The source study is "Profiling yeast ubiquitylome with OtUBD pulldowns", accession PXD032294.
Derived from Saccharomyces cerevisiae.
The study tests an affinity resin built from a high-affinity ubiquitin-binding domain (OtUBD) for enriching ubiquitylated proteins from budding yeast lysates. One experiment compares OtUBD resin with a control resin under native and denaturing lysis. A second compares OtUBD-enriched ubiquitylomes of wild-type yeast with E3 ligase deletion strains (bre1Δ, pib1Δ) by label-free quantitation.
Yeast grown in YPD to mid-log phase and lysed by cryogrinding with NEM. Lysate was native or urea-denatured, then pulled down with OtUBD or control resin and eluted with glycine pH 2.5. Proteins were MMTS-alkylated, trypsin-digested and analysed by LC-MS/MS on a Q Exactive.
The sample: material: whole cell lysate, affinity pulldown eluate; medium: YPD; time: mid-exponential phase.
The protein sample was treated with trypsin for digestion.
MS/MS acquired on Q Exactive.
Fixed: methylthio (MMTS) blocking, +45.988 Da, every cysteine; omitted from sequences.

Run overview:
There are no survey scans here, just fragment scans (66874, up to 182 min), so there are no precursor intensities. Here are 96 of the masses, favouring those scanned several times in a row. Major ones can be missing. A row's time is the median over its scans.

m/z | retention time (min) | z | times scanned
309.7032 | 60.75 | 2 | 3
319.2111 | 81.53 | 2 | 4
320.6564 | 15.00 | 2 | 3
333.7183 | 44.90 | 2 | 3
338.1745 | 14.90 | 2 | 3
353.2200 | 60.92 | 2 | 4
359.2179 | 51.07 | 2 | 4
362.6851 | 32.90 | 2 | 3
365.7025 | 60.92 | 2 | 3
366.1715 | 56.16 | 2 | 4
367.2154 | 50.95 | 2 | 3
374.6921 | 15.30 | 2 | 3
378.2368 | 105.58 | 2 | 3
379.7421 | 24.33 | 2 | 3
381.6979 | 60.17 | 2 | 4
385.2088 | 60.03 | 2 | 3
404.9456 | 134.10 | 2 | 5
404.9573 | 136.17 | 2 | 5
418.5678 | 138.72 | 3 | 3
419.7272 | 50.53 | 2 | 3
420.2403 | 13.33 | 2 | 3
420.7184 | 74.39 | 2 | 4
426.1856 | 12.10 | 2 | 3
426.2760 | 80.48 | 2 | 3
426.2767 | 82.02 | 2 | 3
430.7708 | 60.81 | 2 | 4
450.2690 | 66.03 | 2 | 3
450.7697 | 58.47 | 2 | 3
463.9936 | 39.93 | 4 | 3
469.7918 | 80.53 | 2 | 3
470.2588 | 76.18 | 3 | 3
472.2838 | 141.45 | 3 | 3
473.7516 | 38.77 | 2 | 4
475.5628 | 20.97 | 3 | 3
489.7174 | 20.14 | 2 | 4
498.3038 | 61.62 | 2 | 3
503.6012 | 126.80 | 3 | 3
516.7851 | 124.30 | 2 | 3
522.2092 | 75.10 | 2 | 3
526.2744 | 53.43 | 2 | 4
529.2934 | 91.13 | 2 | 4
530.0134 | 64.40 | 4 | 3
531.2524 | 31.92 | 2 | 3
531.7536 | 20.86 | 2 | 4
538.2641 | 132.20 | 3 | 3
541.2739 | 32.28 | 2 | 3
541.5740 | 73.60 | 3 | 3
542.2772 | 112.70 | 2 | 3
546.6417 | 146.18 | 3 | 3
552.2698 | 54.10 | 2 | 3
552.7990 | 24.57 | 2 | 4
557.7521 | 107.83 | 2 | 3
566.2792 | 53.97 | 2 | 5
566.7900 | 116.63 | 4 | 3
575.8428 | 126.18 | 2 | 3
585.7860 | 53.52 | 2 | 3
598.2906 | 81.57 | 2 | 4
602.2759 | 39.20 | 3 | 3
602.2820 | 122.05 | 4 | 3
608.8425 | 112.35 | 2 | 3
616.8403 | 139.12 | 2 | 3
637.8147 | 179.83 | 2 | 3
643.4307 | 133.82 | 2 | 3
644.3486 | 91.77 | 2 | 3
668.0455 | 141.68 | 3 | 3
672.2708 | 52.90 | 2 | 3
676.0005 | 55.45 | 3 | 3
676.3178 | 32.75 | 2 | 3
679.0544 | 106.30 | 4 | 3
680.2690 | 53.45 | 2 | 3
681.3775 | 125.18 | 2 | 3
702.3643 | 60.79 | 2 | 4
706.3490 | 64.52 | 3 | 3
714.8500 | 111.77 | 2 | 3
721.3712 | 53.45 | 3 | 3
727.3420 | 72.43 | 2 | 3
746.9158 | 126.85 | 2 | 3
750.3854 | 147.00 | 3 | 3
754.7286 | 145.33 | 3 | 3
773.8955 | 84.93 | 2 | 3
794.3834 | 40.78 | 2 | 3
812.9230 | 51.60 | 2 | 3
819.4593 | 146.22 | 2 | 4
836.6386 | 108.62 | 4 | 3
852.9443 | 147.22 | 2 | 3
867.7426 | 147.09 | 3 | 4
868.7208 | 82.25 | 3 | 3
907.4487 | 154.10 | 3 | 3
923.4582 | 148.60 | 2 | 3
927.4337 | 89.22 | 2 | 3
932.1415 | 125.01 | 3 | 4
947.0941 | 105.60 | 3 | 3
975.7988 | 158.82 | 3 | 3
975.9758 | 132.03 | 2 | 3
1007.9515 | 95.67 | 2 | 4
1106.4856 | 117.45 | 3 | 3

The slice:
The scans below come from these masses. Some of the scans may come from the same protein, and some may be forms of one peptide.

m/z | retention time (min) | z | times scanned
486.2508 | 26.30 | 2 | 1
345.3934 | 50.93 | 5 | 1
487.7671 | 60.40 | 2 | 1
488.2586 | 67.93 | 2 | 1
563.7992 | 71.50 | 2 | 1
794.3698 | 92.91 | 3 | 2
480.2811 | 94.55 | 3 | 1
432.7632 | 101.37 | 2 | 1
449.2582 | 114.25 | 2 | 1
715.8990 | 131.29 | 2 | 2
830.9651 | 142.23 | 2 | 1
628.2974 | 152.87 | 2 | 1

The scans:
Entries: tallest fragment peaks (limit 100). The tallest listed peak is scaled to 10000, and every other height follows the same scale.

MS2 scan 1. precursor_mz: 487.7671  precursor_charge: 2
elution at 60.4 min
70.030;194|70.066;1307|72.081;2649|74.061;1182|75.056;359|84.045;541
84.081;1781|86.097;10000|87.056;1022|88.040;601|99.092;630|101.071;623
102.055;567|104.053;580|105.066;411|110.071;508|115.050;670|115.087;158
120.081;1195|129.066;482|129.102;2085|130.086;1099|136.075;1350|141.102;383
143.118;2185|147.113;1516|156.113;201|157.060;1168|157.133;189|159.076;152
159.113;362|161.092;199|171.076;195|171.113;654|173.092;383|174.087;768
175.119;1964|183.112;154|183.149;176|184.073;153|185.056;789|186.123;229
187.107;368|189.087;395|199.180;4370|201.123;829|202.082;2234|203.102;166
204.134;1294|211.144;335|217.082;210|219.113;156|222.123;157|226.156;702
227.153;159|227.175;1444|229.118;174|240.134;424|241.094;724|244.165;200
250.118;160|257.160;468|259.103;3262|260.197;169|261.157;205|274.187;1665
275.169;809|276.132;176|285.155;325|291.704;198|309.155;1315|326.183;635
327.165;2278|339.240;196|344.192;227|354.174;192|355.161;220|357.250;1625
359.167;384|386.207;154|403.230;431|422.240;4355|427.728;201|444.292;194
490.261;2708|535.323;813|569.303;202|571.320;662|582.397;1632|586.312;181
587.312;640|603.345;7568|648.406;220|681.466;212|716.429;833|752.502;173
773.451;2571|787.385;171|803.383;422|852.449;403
Assignment: SNGIISEVR (0.99)
Interpreted peaks: 175.119 [y1] | 274.187 [y2] | 403.230 [y3] | 490.261 [y4] | 603.345 [y5] | 716.429 [y6] | 773.451 [y7] | 202.082 [b2] | 259.103 [b3] | 257.160 [y2-NH3] | 386.207 [y3-NH3] | 184.073 [b2-H2O] | 185.056 [b2-NH3] | 241.094 [b3-H2O] | 354.174 [b4-H2O] | 355.161 [b4-NH3] | 174.087 [a2] | 143.118 [int. GI-CO] | 171.113 [int. GI] | 183.112 [int. IS-H2O] | 189.087 [int. SE-CO] | 199.180 [int. II-CO] | 201.123 [int. IS] | 217.082 [int. SE] | 227.175 [int. II] | 229.118 [int. EV] | 285.155 [int. NGI] | 72.081 [Imm-V] | 84.045 [Imm-E-H2O] | 86.097 [Imm-L/I] | 87.056 [Imm-N] | 102.055 [Imm-E]
Likely co-fragmented peptide: NSTSSMTAVPKPLK, 3+, precursor 487.60. Ions: 147.113 [y1] | 260.197 [y2] | 357.250 [y3] | 582.397 [y5] | 681.466 [y6] | 752.502 [y7]

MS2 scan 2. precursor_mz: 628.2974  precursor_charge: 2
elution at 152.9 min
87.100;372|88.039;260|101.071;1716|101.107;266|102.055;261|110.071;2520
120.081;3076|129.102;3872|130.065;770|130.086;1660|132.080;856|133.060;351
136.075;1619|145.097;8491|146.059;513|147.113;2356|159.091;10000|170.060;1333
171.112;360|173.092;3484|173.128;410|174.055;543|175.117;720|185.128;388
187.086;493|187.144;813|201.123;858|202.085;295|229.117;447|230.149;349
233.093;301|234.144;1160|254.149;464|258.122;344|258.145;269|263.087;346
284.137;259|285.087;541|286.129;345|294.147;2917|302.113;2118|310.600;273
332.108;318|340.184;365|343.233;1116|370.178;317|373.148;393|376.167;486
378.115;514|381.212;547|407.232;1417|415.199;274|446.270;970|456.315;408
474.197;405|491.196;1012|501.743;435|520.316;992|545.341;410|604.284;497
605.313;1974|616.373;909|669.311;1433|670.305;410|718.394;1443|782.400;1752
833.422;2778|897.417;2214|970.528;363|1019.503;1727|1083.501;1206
Assignment: TAWDLCLLM[Oxidation]K (0.99)
Interpreted peaks: 147.113 [y1] | 294.147 [y2] | 407.232 [y3] | 520.316 [y4] | 669.311 [y5] | 782.400 [y6] | 897.417 [y7] | 1083.501 [y8] | 173.092 [b2] | 474.197 [b4] | 129.102 [y1-H2O] | 130.086 [y1-NH3] | 230.149 [y2-CH4SO] | 343.233 [y3-CH4SO] | 456.315 [y4-CH4SO] | 605.313 [y5-CH4SO] | 718.394 [y6-CH4SO] | 833.422 [y7-CH4SO] | 1019.503 [y8-CH4SO] | 145.097 [a2] | 201.123 [int. DL-CO] | 229.117 [int. DL] | 258.122 [int. AW] | 263.087 [int. LC] | 302.113 [int. WD] | 373.148 [int. AWD] | 378.115 [int. DLC] | 415.199 [int. WDL] | 491.196 [int. DLCL] | 88.039 [Imm-D] | 101.107 [Imm-K] | 159.091 [Imm-W]

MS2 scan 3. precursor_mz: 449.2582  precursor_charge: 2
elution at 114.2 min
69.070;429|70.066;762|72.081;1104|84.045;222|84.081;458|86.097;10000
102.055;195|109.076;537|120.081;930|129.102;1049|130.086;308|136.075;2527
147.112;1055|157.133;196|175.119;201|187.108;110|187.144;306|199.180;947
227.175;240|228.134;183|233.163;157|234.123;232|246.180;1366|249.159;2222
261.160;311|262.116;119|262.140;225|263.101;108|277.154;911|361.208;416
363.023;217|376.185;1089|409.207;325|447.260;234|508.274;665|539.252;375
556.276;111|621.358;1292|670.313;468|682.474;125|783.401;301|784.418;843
Assignment: IYLFDVK (0.99)
Interpreted peaks: 147.112 [y1] | 246.180 [y2] | 361.208 [y3] | 508.274 [y4] | 621.358 [y5] | 784.418 [y6] | 277.154 [b2] | 129.102 [y1-H2O] | 130.086 [y1-NH3] | 249.159 [a2] | 233.163 [int. LF-CO] | 261.160 [int. LF] | 263.101 [int. FD] | 376.185 [int. LFD] | 539.252 [int. YLFD] | 72.081 [Imm-V] | 84.081 [Imm-K-NH3] | 86.097 [Imm-L/I] | 120.081 [Imm-F] | 136.075 [Imm-Y]

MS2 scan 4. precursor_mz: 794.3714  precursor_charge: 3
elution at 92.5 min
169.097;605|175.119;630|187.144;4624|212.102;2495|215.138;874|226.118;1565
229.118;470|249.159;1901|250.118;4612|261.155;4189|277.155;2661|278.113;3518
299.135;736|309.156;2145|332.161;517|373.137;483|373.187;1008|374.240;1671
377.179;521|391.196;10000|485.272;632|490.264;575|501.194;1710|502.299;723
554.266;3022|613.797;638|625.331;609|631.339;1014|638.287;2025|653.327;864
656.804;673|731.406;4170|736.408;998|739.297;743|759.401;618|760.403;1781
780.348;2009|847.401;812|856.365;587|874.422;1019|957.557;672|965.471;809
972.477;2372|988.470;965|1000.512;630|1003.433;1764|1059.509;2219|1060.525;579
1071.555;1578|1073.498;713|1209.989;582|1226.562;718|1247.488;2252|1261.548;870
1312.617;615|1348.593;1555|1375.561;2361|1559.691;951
Assignment: NYLYVPAPNSSDANDQEQINK isolated at M+1 (0.99)
Interpreted peaks: 261.155 [y2] | 374.240 [y3] | 502.299 [y4] | 631.339 [y5] | 759.401 [y6] | 874.422 [y7] | 988.470 [y8] | 1059.509 [y9] | 1348.593 [y12] | 1559.691 [y14] | 780.348 [y14++] | 278.113 [b2] | 391.196 [b3] | 554.266 [b4] | 653.327 [b5] | 485.272 [y4-NH3] | 373.187 [b3-H2O] | 250.118 [a2] | 625.331 [a5] | 169.097 [int. PA] | 212.102 [int. PN] | 249.159 [int. YL-CO] | 277.155 [int. YL] | 299.135 [int. PNS] | 373.137 [int. DQE] | 501.194 [int. DQEQ] | 760.403 [y6 M+1]

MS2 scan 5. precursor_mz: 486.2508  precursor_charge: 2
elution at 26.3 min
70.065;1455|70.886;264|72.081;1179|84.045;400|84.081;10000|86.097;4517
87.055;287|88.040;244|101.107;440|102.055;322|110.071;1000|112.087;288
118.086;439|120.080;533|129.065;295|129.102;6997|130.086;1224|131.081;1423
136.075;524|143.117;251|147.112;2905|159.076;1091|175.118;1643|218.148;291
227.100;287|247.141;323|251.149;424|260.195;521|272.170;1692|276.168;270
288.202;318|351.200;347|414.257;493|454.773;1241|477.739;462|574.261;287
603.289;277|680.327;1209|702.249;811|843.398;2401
Assignment: KYNSQGFK (0.98)
Interpreted peaks: 147.112 [y1] | 351.200 [y3] | 680.327 [y6] | 843.398 [y7] | 129.102 [y1-H2O] | 130.086 [y1-NH3] | 603.289 [b5-H2O] | 101.107 [a1] | 477.739 [parent-NH3++] | 84.045 [Imm-Q-NH3] | 84.081 [Imm-K-NH3] | 87.055 [Imm-N] | 120.080 [Imm-F] | 136.075 [Imm-Y]

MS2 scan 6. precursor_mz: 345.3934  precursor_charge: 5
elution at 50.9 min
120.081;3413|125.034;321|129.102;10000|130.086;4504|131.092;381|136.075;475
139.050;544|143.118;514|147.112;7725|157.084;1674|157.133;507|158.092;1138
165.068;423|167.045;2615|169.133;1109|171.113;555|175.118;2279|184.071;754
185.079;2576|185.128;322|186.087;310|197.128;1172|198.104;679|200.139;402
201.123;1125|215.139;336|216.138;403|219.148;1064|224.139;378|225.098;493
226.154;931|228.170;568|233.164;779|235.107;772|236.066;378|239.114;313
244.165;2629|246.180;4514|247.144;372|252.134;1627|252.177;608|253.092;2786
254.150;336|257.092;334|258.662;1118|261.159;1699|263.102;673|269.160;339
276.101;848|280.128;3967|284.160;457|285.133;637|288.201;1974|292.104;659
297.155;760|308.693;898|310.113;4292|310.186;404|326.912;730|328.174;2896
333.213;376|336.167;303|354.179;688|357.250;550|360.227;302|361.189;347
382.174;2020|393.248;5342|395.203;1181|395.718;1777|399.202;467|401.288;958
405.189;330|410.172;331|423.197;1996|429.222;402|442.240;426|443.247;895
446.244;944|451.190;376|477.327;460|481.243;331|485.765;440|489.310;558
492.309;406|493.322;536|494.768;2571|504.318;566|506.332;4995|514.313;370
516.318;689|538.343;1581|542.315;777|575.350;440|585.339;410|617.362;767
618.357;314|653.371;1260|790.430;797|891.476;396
Assignment: DHGLLAKPTHDHIIR (0.99)
Interpreted peaks: 175.118 [y1] | 288.201 [y2] | 401.288 [y3] | 538.343 [y4] | 653.371 [y5] | 790.430 [y6] | 395.718 [y6++] | 891.476 [y7] | 446.244 [y7++] | 494.768 [y8++] | 253.092 [b2] | 310.113 [b3] | 423.197 [b4] | 158.092 [y1-NH3] | 485.765 [y8-H2O++] | 292.104 [b3-H2O] | 405.189 [b4-H2O] | 225.098 [a2] | 395.203 [a4] | 336.167 [int. PTH] | 451.190 [int. PTHD]

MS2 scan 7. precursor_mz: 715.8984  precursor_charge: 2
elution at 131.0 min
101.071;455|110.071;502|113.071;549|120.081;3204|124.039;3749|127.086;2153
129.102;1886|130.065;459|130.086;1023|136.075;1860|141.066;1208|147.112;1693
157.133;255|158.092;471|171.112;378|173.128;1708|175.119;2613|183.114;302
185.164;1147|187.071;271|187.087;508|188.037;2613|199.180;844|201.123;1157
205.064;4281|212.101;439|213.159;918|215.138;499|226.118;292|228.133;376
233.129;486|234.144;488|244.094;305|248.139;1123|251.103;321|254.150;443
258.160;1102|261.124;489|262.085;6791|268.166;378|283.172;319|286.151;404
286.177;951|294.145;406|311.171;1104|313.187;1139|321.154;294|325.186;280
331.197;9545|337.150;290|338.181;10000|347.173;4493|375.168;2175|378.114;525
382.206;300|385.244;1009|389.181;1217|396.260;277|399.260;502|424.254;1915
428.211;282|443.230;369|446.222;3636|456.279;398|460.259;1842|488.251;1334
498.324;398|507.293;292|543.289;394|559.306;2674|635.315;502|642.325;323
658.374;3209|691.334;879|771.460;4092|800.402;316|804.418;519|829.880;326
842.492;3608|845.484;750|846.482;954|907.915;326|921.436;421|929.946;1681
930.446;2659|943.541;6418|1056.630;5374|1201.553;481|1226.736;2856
Assignment: GM[Oxidation]GLLTAIVIDPSK (0.99)
Interpreted peaks: 147.112 [y1] | 234.144 [y2] | 331.197 [y3] | 446.222 [y4] | 559.306 [y5] | 658.374 [y6] | 771.460 [y7] | 842.492 [y8] | 943.541 [y9] | 1056.630 [y10] | 1226.736 [y12] | 205.064 [b2] | 262.085 [b3] | 375.168 [b4] | 488.251 [b5] | 129.102 [y1-H2O] | 130.086 [y1-NH3] | 313.187 [y3-H2O] | 428.211 [y4-H2O] | 141.066 [b2-CH4SO] | 311.171 [b4-CH4SO] | 424.254 [b5-CH4SO] | 642.325 [b7-H2O] | 347.173 [a4] | 460.259 [a5] | 171.112 [int. GL] | 185.164 [int. IV-CO] | 213.159 [int. IV] | 215.138 [int. LT] | 268.166 [int. LTA-H2O] | 286.177 [int. LTA] | 385.244 [int. GLLT] | 399.260 [int. LLTA]

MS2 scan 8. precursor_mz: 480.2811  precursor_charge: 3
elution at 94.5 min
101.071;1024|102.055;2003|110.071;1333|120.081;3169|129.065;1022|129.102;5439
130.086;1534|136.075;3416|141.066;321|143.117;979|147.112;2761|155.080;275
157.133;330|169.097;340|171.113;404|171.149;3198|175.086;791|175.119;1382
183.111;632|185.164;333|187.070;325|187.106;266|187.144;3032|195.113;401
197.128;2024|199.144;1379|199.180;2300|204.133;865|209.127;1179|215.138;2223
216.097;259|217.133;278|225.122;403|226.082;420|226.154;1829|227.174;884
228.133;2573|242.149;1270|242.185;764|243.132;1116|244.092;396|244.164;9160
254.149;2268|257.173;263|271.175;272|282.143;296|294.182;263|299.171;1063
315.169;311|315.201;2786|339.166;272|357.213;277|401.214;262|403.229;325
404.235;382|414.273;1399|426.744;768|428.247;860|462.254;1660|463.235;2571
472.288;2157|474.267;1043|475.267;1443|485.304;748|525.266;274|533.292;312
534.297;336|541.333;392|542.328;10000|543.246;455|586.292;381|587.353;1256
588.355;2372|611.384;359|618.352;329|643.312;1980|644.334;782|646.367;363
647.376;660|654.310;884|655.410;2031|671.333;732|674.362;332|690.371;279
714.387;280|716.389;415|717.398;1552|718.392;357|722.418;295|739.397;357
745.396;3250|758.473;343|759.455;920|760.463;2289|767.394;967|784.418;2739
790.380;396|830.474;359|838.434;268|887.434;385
Assignment: LKDALNELGAVAPK (0.99)
Interpreted peaks: 147.112 [y1] | 244.164 [y2] | 315.201 [y3] | 414.273 [y4] | 485.304 [y5] | 542.328 [y6] | 655.410 [y7] | 242.185 [b2] | 357.213 [b3] | 428.247 [b4] | 541.333 [b5] | 784.418 [b7] | 129.102 [y1-H2O] | 130.086 [y1-NH3] | 226.154 [y2-H2O] | 533.292 [y11-NH3++] | 767.394 [b7-NH3] | 228.133 [int. GAV] | 242.149 [int. LGA] | 299.171 [int. ALN] | 102.055 [Imm-E]

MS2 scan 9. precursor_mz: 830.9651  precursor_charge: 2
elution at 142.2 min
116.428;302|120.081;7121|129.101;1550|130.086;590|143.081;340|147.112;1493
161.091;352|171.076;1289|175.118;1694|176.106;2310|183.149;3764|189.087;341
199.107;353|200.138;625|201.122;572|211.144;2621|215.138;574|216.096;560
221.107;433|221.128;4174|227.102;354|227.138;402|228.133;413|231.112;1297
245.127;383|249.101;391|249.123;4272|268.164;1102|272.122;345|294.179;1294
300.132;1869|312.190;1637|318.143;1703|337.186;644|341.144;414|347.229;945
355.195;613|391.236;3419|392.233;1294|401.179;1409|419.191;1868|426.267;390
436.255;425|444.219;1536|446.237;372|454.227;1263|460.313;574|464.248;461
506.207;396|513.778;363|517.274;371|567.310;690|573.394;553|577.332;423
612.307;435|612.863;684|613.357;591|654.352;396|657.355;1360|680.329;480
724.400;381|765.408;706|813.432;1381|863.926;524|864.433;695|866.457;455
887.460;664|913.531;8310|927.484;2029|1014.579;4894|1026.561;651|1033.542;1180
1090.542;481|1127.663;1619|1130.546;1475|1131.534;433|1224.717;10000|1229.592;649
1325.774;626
Assignment: FTSTPITPNEILSLK (0.99)
Interpreted peaks: 147.112 [y1] | 347.229 [y3] | 460.313 [y4] | 573.394 [y5] | 913.531 [y8] | 1014.579 [y9] | 1127.663 [y10] | 1224.717 [y11] | 612.863 [y11++] | 1325.774 [y12] | 249.123 [b2] | 129.101 [y1-H2O] | 130.086 [y1-NH3] | 231.112 [b2-H2O] | 318.143 [b3-H2O] | 419.191 [b4-H2O] | 221.128 [a2] | 161.091 [int. TS-CO] | 171.076 [int. TS-H2O] | 183.149 [int. PI-CO] | 189.087 [int. TS] | 199.107 [int. TP] | 201.122 [int. LS] | 211.144 [int. PI] | 215.138 [int. IT] | 294.179 [int. TPI-H2O] | 312.190 [int. TPI] | 341.144 [int. PNE] | 454.227 [int. PNEI] | 567.310 [int. PNEIL] | 120.081 [Imm-F]

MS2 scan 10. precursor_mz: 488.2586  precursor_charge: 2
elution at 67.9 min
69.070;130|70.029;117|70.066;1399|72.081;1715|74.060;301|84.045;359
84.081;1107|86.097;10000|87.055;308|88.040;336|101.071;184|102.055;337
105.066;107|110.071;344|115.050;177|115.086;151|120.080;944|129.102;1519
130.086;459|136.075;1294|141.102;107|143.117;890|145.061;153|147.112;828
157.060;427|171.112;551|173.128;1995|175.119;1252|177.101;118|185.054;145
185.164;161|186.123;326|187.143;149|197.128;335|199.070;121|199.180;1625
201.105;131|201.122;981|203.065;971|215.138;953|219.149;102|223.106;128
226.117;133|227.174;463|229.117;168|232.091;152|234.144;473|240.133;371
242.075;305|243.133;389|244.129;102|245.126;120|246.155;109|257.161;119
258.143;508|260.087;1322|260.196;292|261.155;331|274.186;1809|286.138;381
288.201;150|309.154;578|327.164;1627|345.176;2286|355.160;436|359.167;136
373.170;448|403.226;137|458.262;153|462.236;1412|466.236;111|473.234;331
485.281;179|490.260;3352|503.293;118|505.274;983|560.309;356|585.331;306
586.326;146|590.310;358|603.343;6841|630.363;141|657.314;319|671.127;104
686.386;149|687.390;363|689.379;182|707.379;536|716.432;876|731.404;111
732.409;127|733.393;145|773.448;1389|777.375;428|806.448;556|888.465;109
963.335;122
Compared with scan 1, this peptide measures about 0.98 Da heavier. Shared peaks include that scan's y1, y2, y3, y4, y5, y6 and y7. Moved by the same mass: scan 1's b2 to 203.065, b3 to 260.087.
Assignment: SN[Deamidated]GIISEVR (0.99)
Interpreted peaks: 175.119 [y1] | 274.186 [y2] | 403.226 [y3] | 490.260 [y4] | 603.343 [y5] | 716.432 [y6] | 773.448 [y7] | 203.065 [b2] | 260.087 [b3] | 373.170 [b4] | 257.161 [y2-NH3] | 473.234 [y4-NH3] | 585.331 [y5-H2O] | 185.054 [b2-H2O] | 242.075 [b3-H2O] | 355.160 [b4-H2O] | 232.091 [a3] | 345.176 [a4] | 143.117 [int. GI-CO] | 171.112 [int. GI] | 173.128 [int. IS-CO] | 199.180 [int. II-CO] | 201.122 [int. IS] | 227.174 [int. II] | 229.117 [int. EV] | 286.138 [int. N[Deamidated]GI] | 72.081 [Imm-V] | 84.045 [Imm-E-H2O] | 86.097 [Imm-L/I] | 102.055 [Imm-E]

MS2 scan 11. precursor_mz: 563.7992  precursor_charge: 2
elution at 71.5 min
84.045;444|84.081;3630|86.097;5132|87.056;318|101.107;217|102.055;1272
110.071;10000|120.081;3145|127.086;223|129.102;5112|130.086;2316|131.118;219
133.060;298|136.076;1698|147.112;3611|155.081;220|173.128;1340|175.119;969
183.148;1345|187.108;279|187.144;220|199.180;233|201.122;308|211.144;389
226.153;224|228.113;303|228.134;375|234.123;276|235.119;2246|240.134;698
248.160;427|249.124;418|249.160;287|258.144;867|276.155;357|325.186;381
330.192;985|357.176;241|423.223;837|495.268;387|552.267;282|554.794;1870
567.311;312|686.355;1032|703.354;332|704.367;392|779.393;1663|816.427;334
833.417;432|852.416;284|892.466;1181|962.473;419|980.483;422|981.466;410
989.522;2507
Assignment: HPINLEFEK (0.99)
Interpreted peaks: 147.112 [y1] | 276.155 [y2] | 423.223 [y3] | 552.267 [y4] | 779.393 [y6] | 989.522 [y8] | 495.268 [y8++] | 235.119 [b2] | 704.367 [b6] | 980.483 [b8] | 129.102 [y1-H2O] | 130.086 [y1-NH3] | 258.144 [y2-H2O] | 330.192 [b3-H2O] | 686.355 [b6-H2O] | 962.473 [b8-H2O] | 554.794 [parent-H2O++] | 183.148 [int. PI-CO] | 211.144 [int. PI] | 228.134 [int. IN] | 325.186 [int. PIN] | 357.176 [int. NLE] | 567.311 [int. PINLE] | 84.045 [Imm-E-H2O] | 84.081 [Imm-K-NH3] | 86.097 [Imm-L/I] | 87.056 [Imm-N] | 101.107 [Imm-K] | 102.055 [Imm-E] | 110.071 [Imm-H] | 120.081 [Imm-F]

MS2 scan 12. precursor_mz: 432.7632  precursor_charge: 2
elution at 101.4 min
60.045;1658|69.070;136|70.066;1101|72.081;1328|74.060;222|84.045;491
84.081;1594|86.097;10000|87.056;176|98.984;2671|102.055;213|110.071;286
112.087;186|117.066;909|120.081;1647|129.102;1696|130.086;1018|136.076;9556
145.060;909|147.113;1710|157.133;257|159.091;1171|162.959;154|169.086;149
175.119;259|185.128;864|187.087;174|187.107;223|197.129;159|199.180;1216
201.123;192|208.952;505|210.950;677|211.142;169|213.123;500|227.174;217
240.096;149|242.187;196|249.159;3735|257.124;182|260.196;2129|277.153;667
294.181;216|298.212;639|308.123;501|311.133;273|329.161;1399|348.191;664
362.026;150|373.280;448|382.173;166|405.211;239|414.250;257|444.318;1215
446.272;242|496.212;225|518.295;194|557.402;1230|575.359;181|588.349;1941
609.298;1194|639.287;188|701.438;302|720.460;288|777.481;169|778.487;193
Assignment: SGYLAILK (0.99)
Interpreted peaks: 147.113 [y1] | 260.196 [y2] | 373.280 [y3] | 444.318 [y4] | 557.402 [y5] | 720.460 [y6] | 777.481 [y7] | 145.060 [b2] | 308.123 [b3] | 129.102 [y1-H2O] | 130.086 [y1-NH3] | 242.187 [y2-H2O] | 60.045 [a1] | 117.066 [a2] | 157.133 [int. LA-CO] | 185.128 [int. LA] | 199.180 [int. IL-CO] | 227.174 [int. IL] | 249.159 [int. YL-CO] | 277.153 [int. YL] | 298.212 [int. LAI] | 348.191 [int. YLA] | 405.211 [int. GYLA] | 84.081 [Imm-K-NH3] | 86.097 [Imm-L/I] | 136.076 [Imm-Y]

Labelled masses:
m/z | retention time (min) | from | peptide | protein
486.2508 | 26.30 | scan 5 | KYNSQGFK | POL3
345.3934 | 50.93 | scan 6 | DHGLLAKPTHDHIIR | CAR2
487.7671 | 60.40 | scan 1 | SNGIISEVR | CAR2
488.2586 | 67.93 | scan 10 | SN[Deamidated]GIISEVR | CAR2
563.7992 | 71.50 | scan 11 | HPINLEFEK | POL3
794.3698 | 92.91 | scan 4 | NYLYVPAPNSSDANDQEQINK isolated at M+1 | POL3
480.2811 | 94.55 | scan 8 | LKDALNELGAVAPK | CDC123
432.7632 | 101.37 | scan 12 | SGYLAILK | TEX1
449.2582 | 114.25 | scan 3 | IYLFDVK | TEX1
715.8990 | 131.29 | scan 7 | GM[Oxidation]GLLTAIVIDPSK | CAR2
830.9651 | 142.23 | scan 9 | FTSTPITPNEILSLK | TEX1
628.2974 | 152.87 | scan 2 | TAWDLCLLM[Oxidation]K | CAR2

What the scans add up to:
- Scans 1, 2, 6, 7 and 10: 4 peptides of Ornithine aminotransferase (CAR2, P07991). These scans cover residues 347-369 and 374-398 of its 424 residues.
- Scans 3, 9 and 12: 3 peptides of Protein TEX1 (TEX1, P53851). These scans cover residues 56-70, 184-190 and 230-237 of its 422 residues.
- Scans 4, 5 and 11: 3 peptides of DNA polymerase delta catalytic subunit (POL3, P15436). These scans cover residues 53-60, 158-178 and 795-803 of its 1097 residues.